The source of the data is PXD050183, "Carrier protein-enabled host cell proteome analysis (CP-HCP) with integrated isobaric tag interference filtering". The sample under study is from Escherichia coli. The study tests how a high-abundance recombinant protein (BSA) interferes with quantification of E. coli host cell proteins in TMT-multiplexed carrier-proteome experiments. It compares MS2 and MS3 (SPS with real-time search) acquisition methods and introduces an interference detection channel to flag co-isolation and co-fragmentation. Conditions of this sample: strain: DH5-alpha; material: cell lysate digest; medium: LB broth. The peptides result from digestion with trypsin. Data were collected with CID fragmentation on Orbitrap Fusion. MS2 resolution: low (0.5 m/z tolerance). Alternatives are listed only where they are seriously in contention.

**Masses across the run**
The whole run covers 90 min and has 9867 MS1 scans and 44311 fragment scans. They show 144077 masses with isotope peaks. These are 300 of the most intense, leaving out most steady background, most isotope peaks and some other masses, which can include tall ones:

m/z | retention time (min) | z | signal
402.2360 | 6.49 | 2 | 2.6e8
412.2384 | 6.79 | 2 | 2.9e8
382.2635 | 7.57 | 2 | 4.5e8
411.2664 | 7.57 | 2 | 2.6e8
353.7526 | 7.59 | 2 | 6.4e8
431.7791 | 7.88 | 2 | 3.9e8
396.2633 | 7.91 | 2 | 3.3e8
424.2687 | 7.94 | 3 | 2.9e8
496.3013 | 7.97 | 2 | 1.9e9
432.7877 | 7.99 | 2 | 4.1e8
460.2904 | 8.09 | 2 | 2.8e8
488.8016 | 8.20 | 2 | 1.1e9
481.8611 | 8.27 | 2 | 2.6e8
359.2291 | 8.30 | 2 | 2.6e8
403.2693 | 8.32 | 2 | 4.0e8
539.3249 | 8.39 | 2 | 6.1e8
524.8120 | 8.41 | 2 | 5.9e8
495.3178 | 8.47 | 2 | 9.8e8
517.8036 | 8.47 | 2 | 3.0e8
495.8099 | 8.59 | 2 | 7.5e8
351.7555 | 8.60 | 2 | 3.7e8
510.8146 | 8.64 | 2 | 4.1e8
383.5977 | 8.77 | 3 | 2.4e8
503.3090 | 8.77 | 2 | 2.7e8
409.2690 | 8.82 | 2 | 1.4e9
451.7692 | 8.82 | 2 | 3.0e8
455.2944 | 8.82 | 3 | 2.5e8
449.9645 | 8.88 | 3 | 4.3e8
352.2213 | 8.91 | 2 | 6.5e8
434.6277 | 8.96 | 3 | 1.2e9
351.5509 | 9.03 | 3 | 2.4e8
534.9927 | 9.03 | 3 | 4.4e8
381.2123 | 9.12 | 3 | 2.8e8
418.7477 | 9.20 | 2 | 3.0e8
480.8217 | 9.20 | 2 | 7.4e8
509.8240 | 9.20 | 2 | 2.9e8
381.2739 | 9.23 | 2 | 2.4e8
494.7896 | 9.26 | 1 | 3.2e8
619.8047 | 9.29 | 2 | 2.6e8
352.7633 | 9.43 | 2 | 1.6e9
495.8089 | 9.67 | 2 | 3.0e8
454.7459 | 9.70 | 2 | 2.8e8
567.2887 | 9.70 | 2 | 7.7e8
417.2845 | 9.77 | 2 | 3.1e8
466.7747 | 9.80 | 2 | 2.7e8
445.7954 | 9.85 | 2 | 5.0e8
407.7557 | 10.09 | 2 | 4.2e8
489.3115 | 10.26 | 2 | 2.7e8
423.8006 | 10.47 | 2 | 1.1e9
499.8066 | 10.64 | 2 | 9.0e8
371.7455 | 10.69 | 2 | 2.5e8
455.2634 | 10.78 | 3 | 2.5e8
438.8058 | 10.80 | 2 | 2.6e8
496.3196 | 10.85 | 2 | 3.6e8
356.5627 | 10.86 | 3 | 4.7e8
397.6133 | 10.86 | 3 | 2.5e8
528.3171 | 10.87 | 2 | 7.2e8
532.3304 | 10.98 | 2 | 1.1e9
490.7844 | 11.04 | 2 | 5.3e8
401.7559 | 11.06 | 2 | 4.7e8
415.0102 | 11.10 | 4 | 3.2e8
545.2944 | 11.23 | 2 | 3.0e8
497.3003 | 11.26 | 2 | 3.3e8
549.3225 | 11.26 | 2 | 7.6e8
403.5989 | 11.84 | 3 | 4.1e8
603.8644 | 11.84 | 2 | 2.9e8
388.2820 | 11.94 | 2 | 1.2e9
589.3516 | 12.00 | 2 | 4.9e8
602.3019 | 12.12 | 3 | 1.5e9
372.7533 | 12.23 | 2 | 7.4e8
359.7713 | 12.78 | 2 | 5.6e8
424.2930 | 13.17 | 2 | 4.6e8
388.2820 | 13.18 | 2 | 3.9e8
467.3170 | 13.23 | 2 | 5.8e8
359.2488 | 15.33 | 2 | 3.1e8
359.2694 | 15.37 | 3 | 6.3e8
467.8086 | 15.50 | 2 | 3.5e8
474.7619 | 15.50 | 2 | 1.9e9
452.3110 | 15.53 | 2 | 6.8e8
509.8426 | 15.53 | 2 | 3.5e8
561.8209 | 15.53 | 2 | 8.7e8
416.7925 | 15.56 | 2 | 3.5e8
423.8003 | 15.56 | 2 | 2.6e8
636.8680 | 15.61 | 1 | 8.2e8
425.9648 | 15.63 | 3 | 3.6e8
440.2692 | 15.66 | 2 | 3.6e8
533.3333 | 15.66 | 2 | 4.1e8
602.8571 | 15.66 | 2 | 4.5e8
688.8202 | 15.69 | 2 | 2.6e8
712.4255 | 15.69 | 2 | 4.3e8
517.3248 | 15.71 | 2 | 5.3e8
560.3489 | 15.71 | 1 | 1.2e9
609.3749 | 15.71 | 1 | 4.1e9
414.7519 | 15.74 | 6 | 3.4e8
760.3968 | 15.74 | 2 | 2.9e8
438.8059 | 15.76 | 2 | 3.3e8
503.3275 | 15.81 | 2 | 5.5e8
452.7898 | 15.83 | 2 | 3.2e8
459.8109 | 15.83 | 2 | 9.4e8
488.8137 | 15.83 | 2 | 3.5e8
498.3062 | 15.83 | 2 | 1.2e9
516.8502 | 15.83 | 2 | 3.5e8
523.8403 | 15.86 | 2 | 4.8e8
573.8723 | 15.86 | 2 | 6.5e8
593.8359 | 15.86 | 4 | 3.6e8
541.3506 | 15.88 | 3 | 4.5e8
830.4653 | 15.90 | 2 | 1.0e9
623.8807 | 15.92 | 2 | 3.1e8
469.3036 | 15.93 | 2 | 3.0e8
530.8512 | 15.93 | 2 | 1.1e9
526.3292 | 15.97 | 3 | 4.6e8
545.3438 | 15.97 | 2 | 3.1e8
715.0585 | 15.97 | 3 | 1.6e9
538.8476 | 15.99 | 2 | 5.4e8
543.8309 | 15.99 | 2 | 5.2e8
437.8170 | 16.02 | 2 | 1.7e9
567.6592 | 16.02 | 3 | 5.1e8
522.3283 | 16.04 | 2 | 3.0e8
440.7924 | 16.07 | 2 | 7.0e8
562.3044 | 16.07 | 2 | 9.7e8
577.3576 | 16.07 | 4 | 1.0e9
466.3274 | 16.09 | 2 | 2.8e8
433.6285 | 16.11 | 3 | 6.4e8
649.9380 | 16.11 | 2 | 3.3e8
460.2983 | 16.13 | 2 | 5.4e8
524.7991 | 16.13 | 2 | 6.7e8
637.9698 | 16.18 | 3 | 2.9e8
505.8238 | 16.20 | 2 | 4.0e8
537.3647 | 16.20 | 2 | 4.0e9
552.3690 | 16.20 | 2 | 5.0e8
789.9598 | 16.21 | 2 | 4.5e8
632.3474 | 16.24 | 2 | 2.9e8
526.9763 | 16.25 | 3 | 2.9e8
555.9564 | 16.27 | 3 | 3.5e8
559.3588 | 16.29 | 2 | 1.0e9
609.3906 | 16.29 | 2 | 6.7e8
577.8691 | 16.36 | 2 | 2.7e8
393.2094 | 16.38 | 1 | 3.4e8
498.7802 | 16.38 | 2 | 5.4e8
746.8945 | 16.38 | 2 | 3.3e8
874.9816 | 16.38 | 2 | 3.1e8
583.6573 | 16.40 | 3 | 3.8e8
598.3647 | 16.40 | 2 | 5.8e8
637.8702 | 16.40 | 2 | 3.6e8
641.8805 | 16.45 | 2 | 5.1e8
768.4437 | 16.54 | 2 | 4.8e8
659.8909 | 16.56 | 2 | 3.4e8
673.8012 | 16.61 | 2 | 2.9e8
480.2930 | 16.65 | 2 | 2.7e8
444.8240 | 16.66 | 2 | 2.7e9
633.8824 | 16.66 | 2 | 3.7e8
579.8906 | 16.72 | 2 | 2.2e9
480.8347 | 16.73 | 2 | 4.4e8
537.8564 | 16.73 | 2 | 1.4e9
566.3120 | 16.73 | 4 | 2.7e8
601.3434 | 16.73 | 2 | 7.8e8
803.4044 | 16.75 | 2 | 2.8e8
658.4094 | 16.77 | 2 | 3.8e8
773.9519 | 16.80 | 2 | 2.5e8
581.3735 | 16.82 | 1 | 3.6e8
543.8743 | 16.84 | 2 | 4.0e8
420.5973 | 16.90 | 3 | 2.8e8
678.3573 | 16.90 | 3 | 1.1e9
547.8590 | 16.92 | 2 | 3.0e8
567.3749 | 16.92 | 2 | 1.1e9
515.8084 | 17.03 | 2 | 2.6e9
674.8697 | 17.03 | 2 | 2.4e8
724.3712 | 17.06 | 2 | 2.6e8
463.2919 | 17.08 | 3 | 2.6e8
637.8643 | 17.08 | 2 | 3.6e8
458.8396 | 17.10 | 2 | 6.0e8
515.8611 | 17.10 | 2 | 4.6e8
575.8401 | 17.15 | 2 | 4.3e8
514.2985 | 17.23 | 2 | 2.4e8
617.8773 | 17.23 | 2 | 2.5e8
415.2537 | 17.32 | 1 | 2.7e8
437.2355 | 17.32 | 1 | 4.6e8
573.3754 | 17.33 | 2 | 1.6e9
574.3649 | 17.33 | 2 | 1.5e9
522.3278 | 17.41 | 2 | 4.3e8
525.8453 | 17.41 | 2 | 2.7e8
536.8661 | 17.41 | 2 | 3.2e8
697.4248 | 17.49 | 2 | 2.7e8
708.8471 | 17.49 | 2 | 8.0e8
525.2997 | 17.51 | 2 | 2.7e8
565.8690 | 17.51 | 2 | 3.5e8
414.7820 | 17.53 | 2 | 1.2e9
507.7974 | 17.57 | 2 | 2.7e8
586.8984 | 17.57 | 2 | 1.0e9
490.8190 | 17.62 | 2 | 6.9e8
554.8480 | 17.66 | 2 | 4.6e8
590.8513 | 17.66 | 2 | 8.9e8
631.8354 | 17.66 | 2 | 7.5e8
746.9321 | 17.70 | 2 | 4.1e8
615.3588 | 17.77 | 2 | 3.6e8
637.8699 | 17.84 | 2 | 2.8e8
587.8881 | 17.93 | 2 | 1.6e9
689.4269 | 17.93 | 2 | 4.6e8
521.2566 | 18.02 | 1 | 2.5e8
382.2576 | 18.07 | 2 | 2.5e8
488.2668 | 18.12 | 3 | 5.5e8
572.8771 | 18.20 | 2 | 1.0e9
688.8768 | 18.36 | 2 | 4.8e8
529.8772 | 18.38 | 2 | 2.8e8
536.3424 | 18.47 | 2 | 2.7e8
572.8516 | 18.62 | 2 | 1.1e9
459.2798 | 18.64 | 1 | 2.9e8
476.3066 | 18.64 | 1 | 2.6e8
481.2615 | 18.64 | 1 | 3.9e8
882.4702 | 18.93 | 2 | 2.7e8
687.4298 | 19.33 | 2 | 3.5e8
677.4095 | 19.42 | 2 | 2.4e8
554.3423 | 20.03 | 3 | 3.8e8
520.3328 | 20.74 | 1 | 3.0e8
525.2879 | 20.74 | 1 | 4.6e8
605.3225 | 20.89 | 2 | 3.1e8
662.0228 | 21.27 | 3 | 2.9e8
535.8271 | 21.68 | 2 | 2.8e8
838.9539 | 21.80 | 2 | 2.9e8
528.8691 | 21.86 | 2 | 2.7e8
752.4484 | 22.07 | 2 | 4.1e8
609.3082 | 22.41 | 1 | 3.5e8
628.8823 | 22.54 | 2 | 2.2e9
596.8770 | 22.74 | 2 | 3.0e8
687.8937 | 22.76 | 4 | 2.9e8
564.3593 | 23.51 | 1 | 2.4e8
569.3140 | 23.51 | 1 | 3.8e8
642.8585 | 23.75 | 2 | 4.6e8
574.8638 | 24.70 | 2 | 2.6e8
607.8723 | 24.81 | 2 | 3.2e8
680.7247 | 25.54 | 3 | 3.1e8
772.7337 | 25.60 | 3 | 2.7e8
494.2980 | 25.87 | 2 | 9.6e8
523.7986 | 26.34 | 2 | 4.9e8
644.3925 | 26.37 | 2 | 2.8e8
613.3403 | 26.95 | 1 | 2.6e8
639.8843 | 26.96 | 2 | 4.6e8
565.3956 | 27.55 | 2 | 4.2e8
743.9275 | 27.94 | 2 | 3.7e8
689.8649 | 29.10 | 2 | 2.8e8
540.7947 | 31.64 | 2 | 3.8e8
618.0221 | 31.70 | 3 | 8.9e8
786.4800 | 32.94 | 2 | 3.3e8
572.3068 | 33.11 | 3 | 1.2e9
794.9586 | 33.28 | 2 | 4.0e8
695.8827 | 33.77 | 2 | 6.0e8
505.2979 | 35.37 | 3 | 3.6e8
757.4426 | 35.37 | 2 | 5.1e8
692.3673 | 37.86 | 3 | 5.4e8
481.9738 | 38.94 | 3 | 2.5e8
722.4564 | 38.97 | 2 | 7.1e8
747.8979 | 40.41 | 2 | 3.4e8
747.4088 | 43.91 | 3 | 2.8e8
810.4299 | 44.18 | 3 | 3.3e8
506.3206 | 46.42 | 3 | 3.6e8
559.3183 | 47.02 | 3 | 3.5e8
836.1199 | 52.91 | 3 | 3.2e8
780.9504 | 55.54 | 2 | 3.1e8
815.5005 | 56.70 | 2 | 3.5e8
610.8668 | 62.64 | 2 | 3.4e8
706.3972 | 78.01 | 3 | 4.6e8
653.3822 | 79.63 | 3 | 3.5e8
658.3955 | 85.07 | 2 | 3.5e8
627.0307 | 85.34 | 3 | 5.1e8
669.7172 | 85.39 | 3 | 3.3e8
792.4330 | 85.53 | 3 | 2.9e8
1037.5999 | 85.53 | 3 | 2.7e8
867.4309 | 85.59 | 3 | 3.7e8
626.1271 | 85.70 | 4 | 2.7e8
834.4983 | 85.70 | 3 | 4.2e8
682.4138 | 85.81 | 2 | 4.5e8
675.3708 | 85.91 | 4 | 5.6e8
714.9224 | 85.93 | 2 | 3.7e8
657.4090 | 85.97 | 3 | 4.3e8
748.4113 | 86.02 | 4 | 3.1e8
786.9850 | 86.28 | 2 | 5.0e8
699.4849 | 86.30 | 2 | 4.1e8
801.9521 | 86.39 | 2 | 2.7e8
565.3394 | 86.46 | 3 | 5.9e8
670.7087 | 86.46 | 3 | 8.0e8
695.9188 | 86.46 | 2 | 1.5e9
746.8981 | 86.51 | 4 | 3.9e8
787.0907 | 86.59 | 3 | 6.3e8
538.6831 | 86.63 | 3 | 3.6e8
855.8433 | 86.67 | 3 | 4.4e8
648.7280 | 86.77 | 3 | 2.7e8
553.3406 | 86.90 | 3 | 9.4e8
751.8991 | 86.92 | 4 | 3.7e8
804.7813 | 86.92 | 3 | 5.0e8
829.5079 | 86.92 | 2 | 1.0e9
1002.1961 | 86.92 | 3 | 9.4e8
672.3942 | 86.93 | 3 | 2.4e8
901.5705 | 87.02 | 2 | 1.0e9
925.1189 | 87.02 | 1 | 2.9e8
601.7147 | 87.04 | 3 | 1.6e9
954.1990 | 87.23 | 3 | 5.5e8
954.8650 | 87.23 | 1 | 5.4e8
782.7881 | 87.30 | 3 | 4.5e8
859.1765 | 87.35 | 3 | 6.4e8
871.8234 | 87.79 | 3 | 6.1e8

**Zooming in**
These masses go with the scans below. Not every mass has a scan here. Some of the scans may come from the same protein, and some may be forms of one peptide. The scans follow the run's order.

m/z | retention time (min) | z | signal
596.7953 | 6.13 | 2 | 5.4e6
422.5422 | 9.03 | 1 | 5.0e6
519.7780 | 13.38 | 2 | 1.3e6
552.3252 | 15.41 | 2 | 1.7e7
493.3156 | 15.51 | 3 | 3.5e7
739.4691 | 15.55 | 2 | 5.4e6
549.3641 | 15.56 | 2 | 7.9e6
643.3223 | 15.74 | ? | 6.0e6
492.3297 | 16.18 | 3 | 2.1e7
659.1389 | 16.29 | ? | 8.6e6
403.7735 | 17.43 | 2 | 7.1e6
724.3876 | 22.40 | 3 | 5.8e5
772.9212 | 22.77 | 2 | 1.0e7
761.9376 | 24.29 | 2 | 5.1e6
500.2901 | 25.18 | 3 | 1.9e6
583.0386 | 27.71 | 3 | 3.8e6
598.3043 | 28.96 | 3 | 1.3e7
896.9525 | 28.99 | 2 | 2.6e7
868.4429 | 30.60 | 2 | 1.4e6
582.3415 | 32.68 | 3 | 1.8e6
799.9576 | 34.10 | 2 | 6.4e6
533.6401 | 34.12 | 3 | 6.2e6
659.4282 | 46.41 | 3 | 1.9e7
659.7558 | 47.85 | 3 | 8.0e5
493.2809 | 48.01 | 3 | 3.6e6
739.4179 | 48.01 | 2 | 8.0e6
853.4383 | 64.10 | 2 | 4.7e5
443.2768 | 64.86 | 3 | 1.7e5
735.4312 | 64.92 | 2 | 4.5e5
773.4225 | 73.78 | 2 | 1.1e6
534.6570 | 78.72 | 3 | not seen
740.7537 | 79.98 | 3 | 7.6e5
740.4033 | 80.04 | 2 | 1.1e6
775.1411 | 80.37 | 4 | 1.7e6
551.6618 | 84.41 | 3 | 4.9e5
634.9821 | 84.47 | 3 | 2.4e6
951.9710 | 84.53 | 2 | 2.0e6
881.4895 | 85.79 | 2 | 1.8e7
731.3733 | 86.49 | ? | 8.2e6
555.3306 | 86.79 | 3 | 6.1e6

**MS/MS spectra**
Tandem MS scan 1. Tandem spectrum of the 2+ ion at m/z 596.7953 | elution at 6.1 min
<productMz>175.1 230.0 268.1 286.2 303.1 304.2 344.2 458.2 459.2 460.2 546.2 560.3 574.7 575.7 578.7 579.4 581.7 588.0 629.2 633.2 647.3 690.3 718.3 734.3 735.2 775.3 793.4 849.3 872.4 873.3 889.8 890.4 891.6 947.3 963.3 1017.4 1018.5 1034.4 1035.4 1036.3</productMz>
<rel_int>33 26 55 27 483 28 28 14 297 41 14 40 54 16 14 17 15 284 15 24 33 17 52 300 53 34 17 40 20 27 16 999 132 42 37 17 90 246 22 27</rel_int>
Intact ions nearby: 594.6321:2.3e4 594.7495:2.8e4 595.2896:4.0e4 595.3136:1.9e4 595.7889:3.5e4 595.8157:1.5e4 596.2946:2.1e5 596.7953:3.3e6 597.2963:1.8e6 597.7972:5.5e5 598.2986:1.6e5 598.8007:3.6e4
Labelled peaks: 175.1 y1, 303.1 y3, 633.2 y7, 734.3 y8, 849.3 y9, 344.2 b1, 459.2 b2, 560.3 b3, 647.3 b4, 718.3 b5, 775.3 b6, 890.4 b7, 947.3 b8, 1018.5 b9, 286.2 y3-NH3, 872.4 b7-H2O, 873.3 b7-NH3, 588.0 precursor-H2O^2, 460.2 b2 isotope, 735.2 y8 isotope, 891.6 b7 isotope
Interpretation: [TMT6plex]-NDTSAGDGAR
Assignment confidence: high, 99%

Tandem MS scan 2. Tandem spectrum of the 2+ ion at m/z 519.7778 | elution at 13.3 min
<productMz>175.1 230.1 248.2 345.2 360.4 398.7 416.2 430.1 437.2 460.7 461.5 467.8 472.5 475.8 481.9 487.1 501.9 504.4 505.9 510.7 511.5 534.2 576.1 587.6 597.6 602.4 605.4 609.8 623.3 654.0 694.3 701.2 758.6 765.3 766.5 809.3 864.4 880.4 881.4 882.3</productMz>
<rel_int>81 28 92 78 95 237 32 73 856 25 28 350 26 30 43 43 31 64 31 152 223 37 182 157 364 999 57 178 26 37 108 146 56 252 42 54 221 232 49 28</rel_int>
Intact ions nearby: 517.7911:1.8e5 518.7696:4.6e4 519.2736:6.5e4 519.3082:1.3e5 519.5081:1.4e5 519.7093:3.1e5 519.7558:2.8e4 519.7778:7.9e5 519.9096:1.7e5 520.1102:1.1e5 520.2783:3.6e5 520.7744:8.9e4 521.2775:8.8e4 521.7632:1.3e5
Labelled peaks: 175.1 y1, 437.2 y3, 623.3 y5, 694.3 y6, 345.2 b1, 416.2 b2, 487.1 b3, 602.4 b4, 765.3 b5, 864.4 b6, 534.2 y4-H2O, 510.7 precursor-H2O^2, 511.5 precursor-NH3^2, 766.5 b5 isotope
Interpretation: [TMT6plex]-DAADYVR
Assignment confidence: high, 99%

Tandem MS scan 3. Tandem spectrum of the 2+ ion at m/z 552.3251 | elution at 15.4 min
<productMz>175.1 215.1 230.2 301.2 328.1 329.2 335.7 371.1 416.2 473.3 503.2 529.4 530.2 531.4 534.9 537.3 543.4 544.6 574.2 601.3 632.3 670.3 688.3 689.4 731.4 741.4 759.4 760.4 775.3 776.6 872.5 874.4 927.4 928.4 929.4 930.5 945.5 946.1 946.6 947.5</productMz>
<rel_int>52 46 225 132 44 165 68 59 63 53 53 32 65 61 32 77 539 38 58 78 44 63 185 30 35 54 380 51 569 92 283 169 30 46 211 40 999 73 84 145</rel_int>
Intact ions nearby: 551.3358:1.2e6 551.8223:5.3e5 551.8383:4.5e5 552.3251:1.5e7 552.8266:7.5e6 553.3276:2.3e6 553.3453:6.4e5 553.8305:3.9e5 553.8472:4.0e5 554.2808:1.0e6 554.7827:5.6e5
Labelled peaks: 175.1 y1, 503.2 y5, 574.2 y6, 775.3 y8, 329.2 b1, 530.2 b3, 601.3 b4, 759.4 b6, 872.5 b7, 929.4 b8, 215.1 y2-NH3, 328.1 y3-NH3, 741.4 b6-H2O, 301.2 a1, 731.4 a6, 688.3 y7 or b5, 543.4 precursor-H2O^2, 760.4 b6 isotope, 930.5 b8 isotope
Interpretation: [TMT6plex]-VSNASALGR
Assignment confidence: high, 99%

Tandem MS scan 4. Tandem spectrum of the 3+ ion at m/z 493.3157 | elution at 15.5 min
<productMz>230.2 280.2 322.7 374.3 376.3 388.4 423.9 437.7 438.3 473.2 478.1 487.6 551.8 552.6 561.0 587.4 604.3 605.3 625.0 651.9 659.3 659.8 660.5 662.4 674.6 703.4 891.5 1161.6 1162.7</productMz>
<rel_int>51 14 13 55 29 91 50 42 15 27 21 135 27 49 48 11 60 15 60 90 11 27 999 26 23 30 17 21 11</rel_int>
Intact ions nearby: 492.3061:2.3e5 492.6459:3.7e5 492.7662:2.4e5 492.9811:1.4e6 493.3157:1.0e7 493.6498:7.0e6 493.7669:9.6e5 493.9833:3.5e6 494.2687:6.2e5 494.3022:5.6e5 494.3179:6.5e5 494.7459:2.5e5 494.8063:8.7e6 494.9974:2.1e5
Labelled peaks: 376.3 y1, 604.3 y3, 703.4 y4, 891.5 y6, 587.4 b1, 388.4 b3^2, 551.8 b6^2, 473.2 y2-NH3, 487.6 precursor-H2O^3, 605.3 y3 isotope
Interpretation: [TMT6plex]-K[TMT6plex]GMVNNK[TMT6plex]
Assignment confidence: high, 99%

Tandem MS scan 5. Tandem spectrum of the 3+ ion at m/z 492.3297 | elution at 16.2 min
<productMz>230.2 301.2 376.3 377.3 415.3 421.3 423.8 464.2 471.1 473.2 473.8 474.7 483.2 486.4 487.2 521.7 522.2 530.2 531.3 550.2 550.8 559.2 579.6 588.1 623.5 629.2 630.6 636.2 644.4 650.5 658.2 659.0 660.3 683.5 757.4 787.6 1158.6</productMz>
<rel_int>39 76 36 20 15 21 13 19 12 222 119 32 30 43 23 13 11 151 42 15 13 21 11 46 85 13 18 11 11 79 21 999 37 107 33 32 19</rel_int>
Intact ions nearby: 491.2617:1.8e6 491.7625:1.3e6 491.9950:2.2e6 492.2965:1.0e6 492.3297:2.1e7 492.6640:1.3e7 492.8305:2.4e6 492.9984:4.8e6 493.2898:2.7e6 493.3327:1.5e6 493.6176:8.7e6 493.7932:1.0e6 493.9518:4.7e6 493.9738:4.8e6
Labelled peaks: 376.3 y1, 473.2 y4^2, 588.1 y6^2, 301.2 b1, 530.2 b3, 486.4 precursor-H2O^3, 531.3 b3 isotope
Interpretation: [TMT6plex]-ANDVLK[TMT6plex]K[TMT6plex]
Assignment confidence: high, 99%

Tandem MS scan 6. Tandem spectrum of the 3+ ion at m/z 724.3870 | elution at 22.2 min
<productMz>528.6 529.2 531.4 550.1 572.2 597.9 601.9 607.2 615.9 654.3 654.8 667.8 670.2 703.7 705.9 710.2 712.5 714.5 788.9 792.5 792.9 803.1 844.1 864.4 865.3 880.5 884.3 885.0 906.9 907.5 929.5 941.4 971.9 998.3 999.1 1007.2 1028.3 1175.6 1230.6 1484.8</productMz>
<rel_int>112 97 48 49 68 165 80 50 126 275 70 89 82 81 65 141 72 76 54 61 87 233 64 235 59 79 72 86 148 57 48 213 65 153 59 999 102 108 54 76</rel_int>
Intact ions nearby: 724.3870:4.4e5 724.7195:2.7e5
Labelled peaks: 941.4 y7, 1028.3 y8, 1175.6 y9, 1484.8 y12, 906.9 y15^2, 531.4 b3, 572.2 b8^2, 1230.6 b9, 615.9 b9^2, 803.1 b12^2, 884.3 b13^2, 880.5 b6-NH3
Interpretation: [TMT6plex]-EATRPLVFSPNYYQTR
Assignment confidence: high, 99%

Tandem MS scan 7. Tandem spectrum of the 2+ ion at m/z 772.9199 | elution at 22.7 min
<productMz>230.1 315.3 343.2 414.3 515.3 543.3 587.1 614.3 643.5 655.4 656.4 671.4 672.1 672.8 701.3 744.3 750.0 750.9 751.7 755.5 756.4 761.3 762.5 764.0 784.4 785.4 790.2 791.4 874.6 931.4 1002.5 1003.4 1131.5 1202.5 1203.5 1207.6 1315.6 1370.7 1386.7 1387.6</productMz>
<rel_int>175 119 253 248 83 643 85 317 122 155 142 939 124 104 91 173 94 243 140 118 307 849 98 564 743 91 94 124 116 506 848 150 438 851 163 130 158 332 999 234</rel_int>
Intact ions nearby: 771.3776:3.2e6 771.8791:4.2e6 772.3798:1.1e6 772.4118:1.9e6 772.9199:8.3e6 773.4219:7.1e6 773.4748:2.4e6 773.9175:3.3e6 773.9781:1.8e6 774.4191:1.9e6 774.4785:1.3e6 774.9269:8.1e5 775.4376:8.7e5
Labelled peaks: 761.3 y6, 874.6 y7, 931.4 y8, 1002.5 y9, 1131.5 y10, 1202.5 y11, 343.2 b1, 414.3 b2, 543.3 b3, 614.3 b4, 671.4 b5, 784.4 b6, 1370.7 b11, 744.3 y6-NH3, 315.3 a1, 515.3 a3, 764.0 precursor-H2O^2, 762.5 y6 isotope, 785.4 b6 isotope, 1003.4 y9 isotope, 1203.5 y11 isotope
Interpretation: [TMT6plex]-LAEAGIPTQMER
Assignment confidence: high, 99%

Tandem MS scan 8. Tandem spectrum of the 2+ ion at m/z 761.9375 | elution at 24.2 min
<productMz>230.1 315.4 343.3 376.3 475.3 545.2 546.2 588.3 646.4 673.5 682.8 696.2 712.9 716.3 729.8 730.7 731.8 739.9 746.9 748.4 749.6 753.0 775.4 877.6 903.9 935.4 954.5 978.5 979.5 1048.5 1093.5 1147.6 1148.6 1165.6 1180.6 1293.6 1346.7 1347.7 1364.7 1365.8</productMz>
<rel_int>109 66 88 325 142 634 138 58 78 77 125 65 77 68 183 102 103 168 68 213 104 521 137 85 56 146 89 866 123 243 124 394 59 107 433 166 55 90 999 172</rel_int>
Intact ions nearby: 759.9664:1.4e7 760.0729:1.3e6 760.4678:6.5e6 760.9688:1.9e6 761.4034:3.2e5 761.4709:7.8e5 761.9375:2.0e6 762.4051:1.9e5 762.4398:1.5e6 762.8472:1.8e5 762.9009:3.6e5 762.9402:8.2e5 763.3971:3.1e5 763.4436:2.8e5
Labelled peaks: 376.3 y1, 475.3 y2, 588.3 y3, 748.4 y4, 877.6 y5, 978.5 y6, 1093.5 y7, 1180.6 y8, 343.3 b1, 545.2 b3, 646.4 b4, 775.4 b5, 935.4 b6, 1048.5 b7, 1147.6 b8, 315.4 a1, 753.0 precursor-H2O^2, 546.2 b3 isotope, 749.6 y4 isotope, 979.5 y6 isotope, 1148.6 b8 isotope
Interpretation: [TMT6plex]-LSDTEC[Carbamidomethyl]LVK[TMT6plex]
Assignment confidence: high, 99%

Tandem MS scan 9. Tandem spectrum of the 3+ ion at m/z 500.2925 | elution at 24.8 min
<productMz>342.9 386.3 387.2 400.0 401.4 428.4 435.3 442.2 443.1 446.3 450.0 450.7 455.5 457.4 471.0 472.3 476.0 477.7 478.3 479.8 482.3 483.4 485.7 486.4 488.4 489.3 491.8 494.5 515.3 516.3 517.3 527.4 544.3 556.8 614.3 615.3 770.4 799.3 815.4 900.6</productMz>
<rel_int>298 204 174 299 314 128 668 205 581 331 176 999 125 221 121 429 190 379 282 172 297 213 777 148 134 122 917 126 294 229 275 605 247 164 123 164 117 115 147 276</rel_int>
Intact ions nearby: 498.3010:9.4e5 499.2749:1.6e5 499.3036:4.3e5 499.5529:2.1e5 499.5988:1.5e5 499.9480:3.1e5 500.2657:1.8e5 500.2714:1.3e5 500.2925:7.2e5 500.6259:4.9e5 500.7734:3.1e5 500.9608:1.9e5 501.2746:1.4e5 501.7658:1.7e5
Labelled peaks: 446.3 y4, 517.3 y5, 815.4 y8, 435.3 b7^2, 491.8 b8^2, 527.4 b9^2, 488.4 a3, 494.5 precursor-H2O^3
Interpretation: [TMT6plex]-ATNPANALAGTLR
Assignment confidence: low, 60%

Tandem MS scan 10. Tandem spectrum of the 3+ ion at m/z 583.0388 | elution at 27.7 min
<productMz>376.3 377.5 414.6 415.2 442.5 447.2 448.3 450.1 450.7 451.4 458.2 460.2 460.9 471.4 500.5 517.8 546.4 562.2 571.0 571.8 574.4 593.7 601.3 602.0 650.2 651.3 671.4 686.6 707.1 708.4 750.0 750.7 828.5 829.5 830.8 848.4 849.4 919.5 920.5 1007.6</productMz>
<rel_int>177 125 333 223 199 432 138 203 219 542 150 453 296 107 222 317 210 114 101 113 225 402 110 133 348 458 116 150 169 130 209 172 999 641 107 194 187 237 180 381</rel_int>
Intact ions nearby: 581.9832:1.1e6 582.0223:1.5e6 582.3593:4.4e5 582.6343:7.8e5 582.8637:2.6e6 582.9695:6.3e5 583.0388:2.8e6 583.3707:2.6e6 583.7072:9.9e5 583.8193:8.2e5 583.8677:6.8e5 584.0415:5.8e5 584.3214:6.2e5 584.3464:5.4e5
Labelled peaks: 376.3 y1, 447.2 y2, 546.4 y3, 828.5 y6, 414.6 y6^2, 593.7 y7^2, 650.2 y8^2, 750.0 y10^2, 562.2 b5, 919.5 b6, 460.2 b6^2, 601.3 b9^2, 651.3 b10^2, 686.6 b11^2, 451.4 b6-H2O^2, 448.3 y2 isotope, 829.5 y6 isotope, 920.5 b6 isotope
Interpretation: TFSIIK[TMT6plex]PNAVAK[TMT6plex]
Assignment confidence: high, 99%

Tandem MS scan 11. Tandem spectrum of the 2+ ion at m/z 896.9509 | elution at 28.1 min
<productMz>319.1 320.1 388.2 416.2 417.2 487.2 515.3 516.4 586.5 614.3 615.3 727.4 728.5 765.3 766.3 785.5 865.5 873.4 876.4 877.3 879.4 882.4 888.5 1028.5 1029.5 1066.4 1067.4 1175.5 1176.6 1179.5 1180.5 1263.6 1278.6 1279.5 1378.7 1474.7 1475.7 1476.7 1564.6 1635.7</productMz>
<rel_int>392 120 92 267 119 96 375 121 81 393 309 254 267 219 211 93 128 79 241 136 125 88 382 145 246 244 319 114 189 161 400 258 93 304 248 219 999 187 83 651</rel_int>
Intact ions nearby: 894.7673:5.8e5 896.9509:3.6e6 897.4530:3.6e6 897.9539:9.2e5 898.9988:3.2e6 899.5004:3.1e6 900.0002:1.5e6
Labelled peaks: 319.1 y3, 765.3 y7, 1066.4 y10, 1179.5 y11, 1278.6 y12, 416.2 b2, 515.3 b3, 614.3 b4, 727.4 b5, 1028.5 b8, 1175.5 b9, 1474.7 b12, 876.4 y8-H2O, 388.2 a2, 487.2 a3, 586.5 a4, 516.4 b3 isotope
Interpretation: [TMT6plex]-GEVVLGDEFSPDGSR
Assignment confidence: high, 99%

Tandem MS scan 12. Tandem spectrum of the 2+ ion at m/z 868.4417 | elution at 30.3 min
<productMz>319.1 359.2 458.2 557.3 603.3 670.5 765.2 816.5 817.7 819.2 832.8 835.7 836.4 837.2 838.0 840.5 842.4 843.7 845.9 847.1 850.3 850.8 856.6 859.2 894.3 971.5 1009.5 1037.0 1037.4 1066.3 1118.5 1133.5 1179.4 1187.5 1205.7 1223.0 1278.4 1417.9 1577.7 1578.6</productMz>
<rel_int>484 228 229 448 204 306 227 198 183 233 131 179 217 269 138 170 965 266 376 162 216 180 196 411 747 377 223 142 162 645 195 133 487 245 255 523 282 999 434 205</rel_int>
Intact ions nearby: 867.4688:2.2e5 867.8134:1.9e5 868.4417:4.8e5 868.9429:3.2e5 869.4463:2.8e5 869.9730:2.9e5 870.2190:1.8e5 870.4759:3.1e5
Against scan 11, this peptide measures about 57.02 Da lighter. Recurring here: scan 11's y3, y7, y10, y11 and y12. Moved by the same mass: scan 11's b2 to 359.2 (b1 here), b3 to 458.2 (b2 here), b4 to 557.3 (b3 here), b5 to 670.5 (b4 here), b8 to 971.5 (b7 here).
Labelled peaks: 319.1 y3, 765.2 y7, 894.3 y8, 1009.5 y9, 1066.3 y10, 1179.4 y11, 1278.4 y12, 359.2 b1, 458.2 b2, 557.3 b3, 670.5 b4, 842.4 b6, 971.5 b7, 1118.5 b8, 1205.7 b9, 1417.9 b11, 1187.5 b9-H2O, 859.2 precursor-H2O^2
Interpretation: [TMT6plex]-EVVLGDEFSPDGSR
Assignment confidence: high, 99%

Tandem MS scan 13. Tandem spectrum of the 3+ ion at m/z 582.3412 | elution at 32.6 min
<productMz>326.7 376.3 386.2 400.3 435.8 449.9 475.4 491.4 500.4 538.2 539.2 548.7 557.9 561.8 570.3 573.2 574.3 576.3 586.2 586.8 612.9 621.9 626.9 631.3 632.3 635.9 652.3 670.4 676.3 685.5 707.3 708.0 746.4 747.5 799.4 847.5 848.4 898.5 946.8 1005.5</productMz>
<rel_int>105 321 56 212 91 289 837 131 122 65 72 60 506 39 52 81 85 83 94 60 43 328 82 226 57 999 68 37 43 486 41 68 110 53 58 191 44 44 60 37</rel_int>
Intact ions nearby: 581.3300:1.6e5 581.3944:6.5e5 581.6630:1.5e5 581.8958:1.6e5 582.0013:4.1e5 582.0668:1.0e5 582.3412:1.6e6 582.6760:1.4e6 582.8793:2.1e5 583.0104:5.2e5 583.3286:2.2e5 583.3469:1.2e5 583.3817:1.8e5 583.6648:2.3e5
Labelled peaks: 376.3 y1, 475.4 y2, 574.3 y3, 631.3 y4, 746.4 y5, 847.5 y6, 539.2 b3, 652.3 b4, 326.7 b4^2, 799.4 b5, 400.3 b5^2, 898.5 b6, 449.9 b6^2, 500.4 b7^2, 557.9 b8^2, 586.2 b9^2, 635.9 b10^2, 685.5 b11^2, 491.4 b7-H2O^2, 548.7 b8-H2O^2, 626.9 b10-H2O^2, 676.3 b11-H2O^2, 576.3 precursor-H2O^3, 632.3 y4 isotope, 747.5 y5 isotope, 848.4 y6 isotope
Interpretation: [TMT6plex]-N[Deamidated]GHLFVTDGVVK[TMT6plex]
Assignment confidence: fairly high, 95%

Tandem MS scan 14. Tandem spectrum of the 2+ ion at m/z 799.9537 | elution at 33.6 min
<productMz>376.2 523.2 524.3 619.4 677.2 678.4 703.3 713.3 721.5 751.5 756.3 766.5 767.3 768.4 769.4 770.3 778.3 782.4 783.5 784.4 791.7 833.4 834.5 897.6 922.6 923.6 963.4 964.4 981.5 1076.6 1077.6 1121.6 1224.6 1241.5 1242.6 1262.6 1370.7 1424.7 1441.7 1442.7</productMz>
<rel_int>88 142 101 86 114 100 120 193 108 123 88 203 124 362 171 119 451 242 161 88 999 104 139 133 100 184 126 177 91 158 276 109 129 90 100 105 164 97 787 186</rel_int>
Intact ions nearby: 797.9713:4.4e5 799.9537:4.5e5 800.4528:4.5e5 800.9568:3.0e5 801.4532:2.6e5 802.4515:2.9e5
Labelled peaks: 376.2 y1, 619.4 y4, 766.5 y5, 922.6 y7, 677.2 b4, 833.4 b6, 963.4 b7-NH3, 767.3 y5 isotope
Interpretation: [TMT6plex]-GFNEGVFTAAK[TMT6plex]
Assignment confidence: fairly high, 90%

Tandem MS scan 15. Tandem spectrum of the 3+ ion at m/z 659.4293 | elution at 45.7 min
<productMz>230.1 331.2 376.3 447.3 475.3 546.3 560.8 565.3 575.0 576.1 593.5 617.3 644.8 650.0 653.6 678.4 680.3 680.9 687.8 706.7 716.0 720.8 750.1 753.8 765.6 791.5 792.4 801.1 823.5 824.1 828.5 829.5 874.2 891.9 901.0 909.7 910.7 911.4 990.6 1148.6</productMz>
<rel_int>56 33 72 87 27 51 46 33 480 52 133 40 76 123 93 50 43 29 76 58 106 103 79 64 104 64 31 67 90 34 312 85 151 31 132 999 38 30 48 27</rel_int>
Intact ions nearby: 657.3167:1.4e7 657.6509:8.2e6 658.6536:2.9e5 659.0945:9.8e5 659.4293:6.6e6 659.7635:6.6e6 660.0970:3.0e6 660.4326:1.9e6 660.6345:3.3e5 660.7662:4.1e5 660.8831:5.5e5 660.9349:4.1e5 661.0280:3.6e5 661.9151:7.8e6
Compared with scan 10, the neutral mass is about 229.17 Da heavier. Shared peaks include scan 10's y1, y2, y3, y6, y7^2, y8^2 and y10^2. Shifted by that mass, divided by the ion's charge: that scan's b5 to 791.5, b6 to 1148.6, b6^2 to 575.0, b9^2 to 716.0, b10^2 to 765.6.
Labelled peaks: 376.3 y1, 447.3 y2, 546.3 y3, 617.3 y4, 828.5 y6, 593.5 y7^2, 650.0 y8^2, 706.7 y9^2, 750.1 y10^2, 823.5 y11^2, 331.2 b1, 565.3 b3, 678.4 b4, 791.5 b5, 1148.6 b6, 575.0 b6^2, 680.3 b8^2, 716.0 b9^2, 765.6 b10^2, 801.1 b11^2, 653.6 precursor-H2O^3, 792.4 b5 isotope, 829.5 y6 isotope
Interpretation: [TMT6plex]-TFSIIK[TMT6plex]PNAVAK[TMT6plex]
Assignment confidence: high, 99%

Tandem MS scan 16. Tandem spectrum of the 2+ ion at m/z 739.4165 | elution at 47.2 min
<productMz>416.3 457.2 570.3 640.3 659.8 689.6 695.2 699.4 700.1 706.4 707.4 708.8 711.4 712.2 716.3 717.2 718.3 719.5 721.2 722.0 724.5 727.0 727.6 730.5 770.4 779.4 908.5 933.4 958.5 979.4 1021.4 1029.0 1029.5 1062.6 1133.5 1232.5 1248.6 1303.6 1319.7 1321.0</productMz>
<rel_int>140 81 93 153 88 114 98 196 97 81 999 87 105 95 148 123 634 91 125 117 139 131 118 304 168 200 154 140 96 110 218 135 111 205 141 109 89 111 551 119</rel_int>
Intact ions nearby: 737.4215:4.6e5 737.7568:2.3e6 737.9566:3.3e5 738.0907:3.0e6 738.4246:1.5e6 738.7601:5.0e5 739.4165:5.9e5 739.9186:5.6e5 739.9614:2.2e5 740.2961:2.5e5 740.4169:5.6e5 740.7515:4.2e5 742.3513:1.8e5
Labelled peaks: 416.3 y4, 779.4 y7, 908.5 y8, 1021.4 y9, 457.2 b3, 570.3 b4, 699.4 b5, 770.4 b6, 933.4 b7, 1062.6 b8, 1133.5 b9, 1232.5 b10, 1303.6 b11, 730.5 precursor-H2O^2
Interpretation: [TMT6plex]-GGLIEAYEAVAR
Assignment confidence: high, 99%

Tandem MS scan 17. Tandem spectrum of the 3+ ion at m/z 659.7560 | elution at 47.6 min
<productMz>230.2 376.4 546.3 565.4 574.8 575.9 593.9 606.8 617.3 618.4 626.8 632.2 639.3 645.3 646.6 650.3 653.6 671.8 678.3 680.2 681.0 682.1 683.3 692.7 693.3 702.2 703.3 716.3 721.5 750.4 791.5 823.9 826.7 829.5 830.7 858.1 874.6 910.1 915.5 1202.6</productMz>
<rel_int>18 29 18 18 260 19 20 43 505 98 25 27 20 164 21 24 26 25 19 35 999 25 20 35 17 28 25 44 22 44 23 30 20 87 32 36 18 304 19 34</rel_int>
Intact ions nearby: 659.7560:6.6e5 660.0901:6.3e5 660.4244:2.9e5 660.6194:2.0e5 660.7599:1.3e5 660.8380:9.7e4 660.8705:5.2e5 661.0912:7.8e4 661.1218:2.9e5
Compared with scan 15, this peptide measures about 0.98 Da heavier. The peaks in common include scan 15's b5, b6^2, b9^2, y1, y4, y7^2, y10^2 and y11^2.
Labelled peaks: 376.4 y1, 617.3 y4, 829.5 y6, 593.9 y7^2, 750.4 y10^2, 823.9 y11^2, 791.5 b5, 574.8 b6^2, 681.0 b8^2, 716.3 b9^2, 671.8 b8-H2O^2, 618.4 y4 isotope
Interpretation: [TMT6plex]-TFSIIK[TMT6plex]PN[Deamidated]AVAK[TMT6plex]
Assignment confidence: fairly high, 95%

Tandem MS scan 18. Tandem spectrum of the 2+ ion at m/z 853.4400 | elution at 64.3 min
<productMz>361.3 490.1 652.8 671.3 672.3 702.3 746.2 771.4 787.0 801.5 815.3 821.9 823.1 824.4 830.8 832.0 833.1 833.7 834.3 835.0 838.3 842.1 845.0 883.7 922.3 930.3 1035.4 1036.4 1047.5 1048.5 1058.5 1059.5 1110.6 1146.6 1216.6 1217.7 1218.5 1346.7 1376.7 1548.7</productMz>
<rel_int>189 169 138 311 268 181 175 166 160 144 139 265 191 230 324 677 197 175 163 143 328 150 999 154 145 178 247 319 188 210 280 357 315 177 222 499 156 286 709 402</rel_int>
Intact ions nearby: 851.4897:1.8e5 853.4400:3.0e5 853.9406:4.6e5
Labelled peaks: 361.3 y2, 490.1 y3, 1035.4 y8, 671.3 b4, 1216.6 b9
Interpretation: [TMT6plex]-TPQDVIFADEWR
Assignment confidence: fairly high, 90%

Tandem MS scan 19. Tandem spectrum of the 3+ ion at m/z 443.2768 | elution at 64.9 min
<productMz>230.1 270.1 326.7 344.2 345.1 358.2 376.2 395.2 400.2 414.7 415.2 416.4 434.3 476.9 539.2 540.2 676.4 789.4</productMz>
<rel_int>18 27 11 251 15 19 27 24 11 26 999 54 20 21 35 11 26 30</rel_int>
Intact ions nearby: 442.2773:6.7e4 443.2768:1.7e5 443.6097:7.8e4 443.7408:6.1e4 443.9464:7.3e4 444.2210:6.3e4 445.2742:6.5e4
Labelled peaks: 376.2 y1, 539.2 y2, 270.1 y2^2, 676.4 b4, 789.4 b5, 395.2 b5^2, 476.9 b6^2, 540.2 y2 isotope
Interpretation: [TMT6plex]-LEFGLYK[TMT6plex]
Assignment confidence: fairly high, 90%

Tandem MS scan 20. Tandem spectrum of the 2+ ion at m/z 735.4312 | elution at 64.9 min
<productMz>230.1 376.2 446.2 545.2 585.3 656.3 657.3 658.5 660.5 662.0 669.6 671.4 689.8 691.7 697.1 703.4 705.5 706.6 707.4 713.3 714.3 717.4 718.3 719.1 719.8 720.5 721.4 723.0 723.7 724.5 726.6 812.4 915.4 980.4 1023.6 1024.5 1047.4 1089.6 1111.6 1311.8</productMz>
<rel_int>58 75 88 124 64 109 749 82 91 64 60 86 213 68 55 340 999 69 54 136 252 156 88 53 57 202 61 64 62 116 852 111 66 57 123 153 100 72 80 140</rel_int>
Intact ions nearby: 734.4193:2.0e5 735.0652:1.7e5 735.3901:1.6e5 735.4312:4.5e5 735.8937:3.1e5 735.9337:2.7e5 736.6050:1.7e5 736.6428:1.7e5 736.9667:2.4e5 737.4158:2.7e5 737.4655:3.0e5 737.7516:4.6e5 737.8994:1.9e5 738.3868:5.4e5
Labelled peaks: 446.2 y4, 1111.6 y11, 585.3 b3, 656.3 b4, 713.3 b5, 812.4 b6, 1024.5 b8, 980.4 y10-H2O, 726.6 precursor-H2O^2
Interpretation: [TMT6plex]-ELLAGVPDLASR
Assignment confidence: medium, 70%

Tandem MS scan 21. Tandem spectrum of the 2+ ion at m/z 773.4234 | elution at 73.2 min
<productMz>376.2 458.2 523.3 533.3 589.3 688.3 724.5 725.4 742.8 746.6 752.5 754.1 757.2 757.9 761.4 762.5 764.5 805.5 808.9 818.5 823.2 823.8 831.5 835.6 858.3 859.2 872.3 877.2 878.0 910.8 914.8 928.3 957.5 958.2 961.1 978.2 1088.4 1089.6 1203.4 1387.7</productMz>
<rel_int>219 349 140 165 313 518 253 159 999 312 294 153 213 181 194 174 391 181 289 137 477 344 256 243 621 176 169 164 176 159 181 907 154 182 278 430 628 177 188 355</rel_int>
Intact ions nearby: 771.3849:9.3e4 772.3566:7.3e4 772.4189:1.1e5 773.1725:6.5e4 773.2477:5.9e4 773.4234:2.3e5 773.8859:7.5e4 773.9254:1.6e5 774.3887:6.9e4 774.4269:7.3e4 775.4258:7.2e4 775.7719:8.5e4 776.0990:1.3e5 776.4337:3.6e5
Labelled peaks: 533.3 y4, 761.4 y6, 858.3 y7, 957.5 y8, 1088.4 y9, 1203.4 y10, 458.2 b2, 589.3 b3, 688.3 b4, 764.5 precursor-H2O^2, 859.2 y7 isotope, 1089.6 y9 isotope
Interpretation: [TMT6plex]-LDMVPVEC[Carbamidomethyl]VVR
Assignment confidence: high, 99%

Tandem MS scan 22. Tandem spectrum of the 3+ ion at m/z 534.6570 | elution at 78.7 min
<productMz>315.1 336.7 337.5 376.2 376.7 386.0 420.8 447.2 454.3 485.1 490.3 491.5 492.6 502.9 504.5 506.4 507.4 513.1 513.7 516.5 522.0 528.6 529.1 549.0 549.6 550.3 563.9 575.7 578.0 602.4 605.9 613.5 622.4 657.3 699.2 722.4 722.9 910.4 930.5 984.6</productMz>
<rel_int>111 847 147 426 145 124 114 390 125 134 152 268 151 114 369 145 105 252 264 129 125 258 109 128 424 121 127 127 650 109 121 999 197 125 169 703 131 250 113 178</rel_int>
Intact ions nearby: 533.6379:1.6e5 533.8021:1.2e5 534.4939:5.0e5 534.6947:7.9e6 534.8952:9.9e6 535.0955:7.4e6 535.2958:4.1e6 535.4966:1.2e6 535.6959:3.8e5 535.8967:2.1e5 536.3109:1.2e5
Labelled peaks: no ion series assigned
Interpretation: unassigned

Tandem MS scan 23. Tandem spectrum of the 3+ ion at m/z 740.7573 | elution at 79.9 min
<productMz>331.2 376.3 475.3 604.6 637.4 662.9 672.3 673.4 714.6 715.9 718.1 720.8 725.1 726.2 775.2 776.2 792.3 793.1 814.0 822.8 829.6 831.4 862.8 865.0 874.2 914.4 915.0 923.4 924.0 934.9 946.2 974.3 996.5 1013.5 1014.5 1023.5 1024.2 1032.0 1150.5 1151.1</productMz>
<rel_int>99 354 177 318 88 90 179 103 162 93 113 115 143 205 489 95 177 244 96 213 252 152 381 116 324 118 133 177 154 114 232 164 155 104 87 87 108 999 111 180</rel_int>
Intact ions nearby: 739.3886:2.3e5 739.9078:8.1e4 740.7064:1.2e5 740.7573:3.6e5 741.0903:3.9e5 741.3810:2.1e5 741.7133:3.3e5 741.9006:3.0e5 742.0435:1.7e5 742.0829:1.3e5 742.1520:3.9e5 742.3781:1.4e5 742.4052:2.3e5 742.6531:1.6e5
Labelled peaks: 331.2 y3, 672.3 y6, 1013.5 y9, 714.6 y11^2, 915.0 y15^2, 637.4 b3, 604.6 b7^2, 775.2 b10^2, 831.4 b11^2, 974.3 b14^2, 1023.5 b15^2, 673.4 y6 isotope
Interpretation: [TMT6plex]-YLMGVGK[TMT6plex]PEDLVEGVR
Assignment confidence: high, 99%

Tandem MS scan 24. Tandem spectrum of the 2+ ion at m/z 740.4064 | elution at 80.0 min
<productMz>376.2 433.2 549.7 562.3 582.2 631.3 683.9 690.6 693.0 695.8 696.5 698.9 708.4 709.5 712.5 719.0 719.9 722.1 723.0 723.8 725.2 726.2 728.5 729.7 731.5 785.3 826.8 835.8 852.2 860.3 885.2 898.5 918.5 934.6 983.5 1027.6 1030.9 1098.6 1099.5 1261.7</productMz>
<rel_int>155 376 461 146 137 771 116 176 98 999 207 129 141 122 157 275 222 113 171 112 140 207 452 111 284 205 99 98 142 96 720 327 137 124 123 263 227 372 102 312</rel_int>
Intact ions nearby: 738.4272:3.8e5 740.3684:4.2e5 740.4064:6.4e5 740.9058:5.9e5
Labelled peaks: 582.2 y5, 785.3 b6, 898.5 b7, 1027.6 b8, 1098.6 b9, 1261.7 b10, 731.5 precursor-H2O^2, 1099.5 b9 isotope
Interpretation: [TMT6plex]-QSLGGLIEAYEA
Assignment confidence: medium, 75%

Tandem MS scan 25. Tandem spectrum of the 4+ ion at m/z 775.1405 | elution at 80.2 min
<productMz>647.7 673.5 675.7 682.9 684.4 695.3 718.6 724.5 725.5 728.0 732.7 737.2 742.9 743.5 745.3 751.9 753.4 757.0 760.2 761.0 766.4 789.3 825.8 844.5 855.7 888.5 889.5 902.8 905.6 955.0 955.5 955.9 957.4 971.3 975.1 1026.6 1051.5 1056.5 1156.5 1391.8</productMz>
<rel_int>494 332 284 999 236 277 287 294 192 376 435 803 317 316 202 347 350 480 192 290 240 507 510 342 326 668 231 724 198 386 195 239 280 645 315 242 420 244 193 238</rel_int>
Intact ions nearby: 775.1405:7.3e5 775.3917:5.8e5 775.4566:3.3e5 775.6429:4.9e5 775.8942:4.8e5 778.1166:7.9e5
Labelled peaks: no ion series assigned
Interpretation: none found

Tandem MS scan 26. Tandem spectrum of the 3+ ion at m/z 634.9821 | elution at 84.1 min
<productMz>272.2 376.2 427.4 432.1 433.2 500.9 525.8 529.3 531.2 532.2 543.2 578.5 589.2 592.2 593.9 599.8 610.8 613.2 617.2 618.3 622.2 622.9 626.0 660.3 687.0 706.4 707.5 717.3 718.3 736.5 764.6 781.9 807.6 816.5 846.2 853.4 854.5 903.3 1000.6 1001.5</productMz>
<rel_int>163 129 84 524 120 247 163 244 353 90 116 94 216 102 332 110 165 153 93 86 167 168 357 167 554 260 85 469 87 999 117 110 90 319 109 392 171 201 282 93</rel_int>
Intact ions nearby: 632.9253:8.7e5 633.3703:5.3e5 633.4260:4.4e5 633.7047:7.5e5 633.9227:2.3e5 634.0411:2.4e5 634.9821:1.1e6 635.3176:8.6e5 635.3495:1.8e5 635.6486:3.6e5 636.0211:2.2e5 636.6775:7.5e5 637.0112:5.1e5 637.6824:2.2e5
Labelled peaks: 272.2 y2, 432.1 y3, 531.2 y4, 660.3 y5, 717.3 y6, 846.2 y7, 903.3 y8, 525.8 y9^2, 599.8 y10^2, 543.2 b3, 706.4 b4, 853.4 b5, 1000.6 b6, 500.9 b6^2, 529.3 b7^2, 593.9 b8^2, 622.2 b9^2, 687.0 b10^2, 736.5 b11^2, 816.5 b12^2, 807.6 b12-H2O^2, 433.2 y3 isotope, 532.2 y4 isotope, 707.5 b4 isotope, 718.3 y6 isotope, 854.5 b5 isotope, 1001.5 b6 isotope
Interpretation: [TMT6plex]-EIAYFFGEGEVC[Carbamidomethyl]PR
Assignment confidence: high, 99%

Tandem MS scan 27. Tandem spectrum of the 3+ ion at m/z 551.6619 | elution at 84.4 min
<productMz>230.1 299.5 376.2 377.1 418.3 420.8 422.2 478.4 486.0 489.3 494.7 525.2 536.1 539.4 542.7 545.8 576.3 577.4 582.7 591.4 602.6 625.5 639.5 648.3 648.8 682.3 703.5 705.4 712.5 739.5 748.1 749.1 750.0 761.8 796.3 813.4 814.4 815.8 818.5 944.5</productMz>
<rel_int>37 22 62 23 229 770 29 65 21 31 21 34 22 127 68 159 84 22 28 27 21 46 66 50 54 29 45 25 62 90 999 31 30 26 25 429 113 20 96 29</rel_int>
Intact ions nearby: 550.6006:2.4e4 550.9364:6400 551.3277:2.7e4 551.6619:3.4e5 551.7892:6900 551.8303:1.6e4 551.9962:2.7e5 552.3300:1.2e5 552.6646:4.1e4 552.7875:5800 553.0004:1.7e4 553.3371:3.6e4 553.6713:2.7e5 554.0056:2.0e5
Labelled peaks: 376.2 y1, 489.3 y2, 576.3 y3, 420.8 y5^2, 478.4 y6^2, 591.4 y8^2, 648.3 y9^2, 813.4 b5, 539.4 b7^2, 545.8 precursor-H2O^3, 377.1 y1 isotope, 577.4 y3 isotope, 814.4 b5 isotope
Interpretation: [TMT6plex]-QNLLDIESLK[TMT6plex] with a sodium ion in place of a proton (+21.982 Da); the site is not settled
Assignment confidence: fairly high, 90%

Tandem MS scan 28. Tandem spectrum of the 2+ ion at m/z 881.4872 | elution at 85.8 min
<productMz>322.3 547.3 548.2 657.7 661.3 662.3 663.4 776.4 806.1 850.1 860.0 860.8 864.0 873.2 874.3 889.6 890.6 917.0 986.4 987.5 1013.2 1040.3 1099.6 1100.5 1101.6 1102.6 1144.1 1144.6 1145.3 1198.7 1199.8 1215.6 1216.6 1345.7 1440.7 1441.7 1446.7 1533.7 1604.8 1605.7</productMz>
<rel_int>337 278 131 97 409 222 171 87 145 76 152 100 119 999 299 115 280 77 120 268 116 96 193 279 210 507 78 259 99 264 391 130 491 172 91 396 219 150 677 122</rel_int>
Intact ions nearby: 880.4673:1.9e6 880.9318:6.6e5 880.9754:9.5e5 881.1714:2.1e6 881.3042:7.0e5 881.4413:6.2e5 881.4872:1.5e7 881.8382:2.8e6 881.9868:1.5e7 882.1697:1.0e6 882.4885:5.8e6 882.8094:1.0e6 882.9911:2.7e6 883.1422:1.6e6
Labelled peaks: 322.3 y2, 663.4 y5, 776.4 y6, 889.6 y7, 1101.6 y9, 1215.6 y10, 547.3 b3, 661.3 b4, 986.4 b7, 1099.6 b8, 1198.7 b9, 1440.7 b11, 987.5 y8-NH3, 548.2 b3 isotope, 662.3 b4 isotope
Interpretation: [TMT6plex]-STENPDLLVLEFR
Assignment confidence: high, 99%

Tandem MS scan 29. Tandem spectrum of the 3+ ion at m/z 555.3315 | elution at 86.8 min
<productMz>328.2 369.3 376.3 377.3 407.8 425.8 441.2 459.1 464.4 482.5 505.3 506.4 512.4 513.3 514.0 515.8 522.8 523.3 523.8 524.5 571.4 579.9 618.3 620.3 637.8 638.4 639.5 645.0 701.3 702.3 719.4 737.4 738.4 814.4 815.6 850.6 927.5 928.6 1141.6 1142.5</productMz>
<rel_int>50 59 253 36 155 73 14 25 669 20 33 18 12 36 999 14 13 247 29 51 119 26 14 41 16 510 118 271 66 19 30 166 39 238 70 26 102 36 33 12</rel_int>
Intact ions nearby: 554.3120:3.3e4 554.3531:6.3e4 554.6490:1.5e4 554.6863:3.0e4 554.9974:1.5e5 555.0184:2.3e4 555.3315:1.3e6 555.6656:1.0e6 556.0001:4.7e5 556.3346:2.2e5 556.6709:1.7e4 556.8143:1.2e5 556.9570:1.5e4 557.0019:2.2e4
Labelled peaks: 376.3 y1, 523.3 y2, 638.4 y3, 737.4 y4, 369.3 y4^2, 850.6 y5, 425.8 y5^2, 482.5 y6^2, 701.3 b5, 814.4 b6, 407.8 b6^2, 927.5 b7, 464.4 b7^2, 514.0 b8^2, 1141.6 b9, 571.4 b9^2, 645.0 b10^2, 620.3 y3-H2O, 719.4 y4-H2O, 377.3 y1 isotope, 639.5 y3 isotope, 702.3 b5 isotope, 738.4 y4 isotope, 815.6 b6 isotope, 928.6 b7 isotope, 1142.5 b9 isotope
Interpretation: [TMT6plex]-DDAGLILVDFK[TMT6plex]
Assignment confidence: high, 99%

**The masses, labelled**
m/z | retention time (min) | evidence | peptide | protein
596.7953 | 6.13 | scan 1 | [TMT6plex]-NDTSAGDGAR | purC
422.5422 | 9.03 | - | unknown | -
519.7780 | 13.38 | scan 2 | [TMT6plex]-DAADYVR | pyrC (or a close relative)
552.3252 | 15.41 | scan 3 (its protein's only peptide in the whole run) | [TMT6plex]-VSNASALGR | sdhD (rests on one peptide)
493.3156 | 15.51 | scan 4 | [TMT6plex]-K[TMT6plex]GMVNNK[TMT6plex] | purC
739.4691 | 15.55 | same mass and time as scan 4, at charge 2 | [TMT6plex]-K[TMT6plex]GMVNNK[TMT6plex] | purC
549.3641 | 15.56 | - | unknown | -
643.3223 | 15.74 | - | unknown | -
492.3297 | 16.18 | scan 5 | [TMT6plex]-ANDVLK[TMT6plex]K[TMT6plex] | purC
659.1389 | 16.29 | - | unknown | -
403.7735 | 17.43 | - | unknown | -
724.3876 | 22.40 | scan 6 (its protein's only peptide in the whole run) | [TMT6plex]-EATRPLVFSPNYYQTR | wzzB (rests on one peptide)
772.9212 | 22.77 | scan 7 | [TMT6plex]-LAEAGIPTQMER | purC
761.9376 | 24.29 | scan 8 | [TMT6plex]-LSDTEC[Carbamidomethyl]LVK[TMT6plex] | purC
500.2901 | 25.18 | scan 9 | [TMT6plex]-ATNPANALAGTLR (uncertain) | ndk, if the peptide is right
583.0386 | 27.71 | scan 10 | TFSIIK[TMT6plex]PNAVAK[TMT6plex] | ndk
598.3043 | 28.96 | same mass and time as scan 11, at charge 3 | [TMT6plex]-GEVVLGDEFSPDGSR | purC
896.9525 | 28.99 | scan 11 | [TMT6plex]-GEVVLGDEFSPDGSR | purC
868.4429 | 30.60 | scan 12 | [TMT6plex]-EVVLGDEFSPDGSR | purC
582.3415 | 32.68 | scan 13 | [TMT6plex]-N[Deamidated]GHLFVTDGVVK[TMT6plex] | tgt
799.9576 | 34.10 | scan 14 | [TMT6plex]-GFNEGVFTAAK[TMT6plex] | pyrC
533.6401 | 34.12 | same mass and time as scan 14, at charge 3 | [TMT6plex]-GFNEGVFTAAK[TMT6plex] | pyrC
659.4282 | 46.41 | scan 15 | [TMT6plex]-TFSIIK[TMT6plex]PNAVAK[TMT6plex] | ndk
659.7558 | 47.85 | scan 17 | [TMT6plex]-TFSIIK[TMT6plex]PN[Deamidated]AVAK[TMT6plex] | ndk
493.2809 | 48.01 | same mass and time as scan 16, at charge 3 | [TMT6plex]-GGLIEAYEAVAR | purC
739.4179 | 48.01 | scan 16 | [TMT6plex]-GGLIEAYEAVAR | purC
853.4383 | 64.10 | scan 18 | [TMT6plex]-TPQDVIFADEWR | hcr
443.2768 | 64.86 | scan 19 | [TMT6plex]-LEFGLYK[TMT6plex] | purC
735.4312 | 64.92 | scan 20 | [TMT6plex]-ELLAGVPDLASR (uncertain) | hcr, if the peptide is right
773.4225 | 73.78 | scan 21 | [TMT6plex]-LDMVPVEC[Carbamidomethyl]VVR | purC
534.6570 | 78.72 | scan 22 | unknown | -
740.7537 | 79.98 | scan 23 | [TMT6plex]-YLMGVGK[TMT6plex]PEDLVEGVR | tgt
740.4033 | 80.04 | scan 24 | [TMT6plex]-QSLGGLIEAYEA (uncertain) | purC, if the peptide is right
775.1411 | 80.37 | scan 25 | unknown | -
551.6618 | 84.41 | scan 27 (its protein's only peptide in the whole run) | [TMT6plex]-QNLLDIESLK[TMT6plex], carrying a sodium ion in place of a proton (+21.982 Da) at an undetermined site | wzzB (rests on one peptide)
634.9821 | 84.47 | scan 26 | [TMT6plex]-EIAYFFGEGEVC[Carbamidomethyl]PR | ndk
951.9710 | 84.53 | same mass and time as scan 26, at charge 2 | [TMT6plex]-EIAYFFGEGEVC[Carbamidomethyl]PR | ndk
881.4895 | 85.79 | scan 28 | [TMT6plex]-STENPDLLVLEFR | purC
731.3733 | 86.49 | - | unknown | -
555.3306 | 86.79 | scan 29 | [TMT6plex]-DDAGLILVDFK[TMT6plex] | purC

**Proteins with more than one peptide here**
- Scans 1, 4, 5, 7, 8, 11, 12, 16, 19, 21, 28 and 29: 12 peptides of Phosphoribosylaminoimidazole-succinocarboxamide synthase (purC, P0A7D9). These scans cover residues 17-39, 46-52, 61-72, 74-82, 84-94, 158-164, 167-199 and 219-230 of its 237 residues. Scan 24 may belong here too.
- Scans 2 and 14: 2 peptides of Dihydroorotase (pyrC, Q8X8N8). These scans cover residues 93-103 and 183-189 of its 348 residues. 1 of the peptides could also come from a close relative.
- Scans 6 and 27: 2 peptides of Chain length determinant protein (wzzB, P76372). These scans cover residues 244-269 of its 326 residues.
- Scans 10, 15, 17 and 26: 2 peptides of Nucleoside diphosphate kinase (ndk, P0A764). These scans cover residues 6-17 and 128-141 of its 143 residues. Scan 9 may belong here too.
- Scans 13 and 23: 2 peptides of Queuine tRNA-ribosyltransferase (tgt, P0A849). These scans cover residues 242-257 and 274-285 of its 375 residues.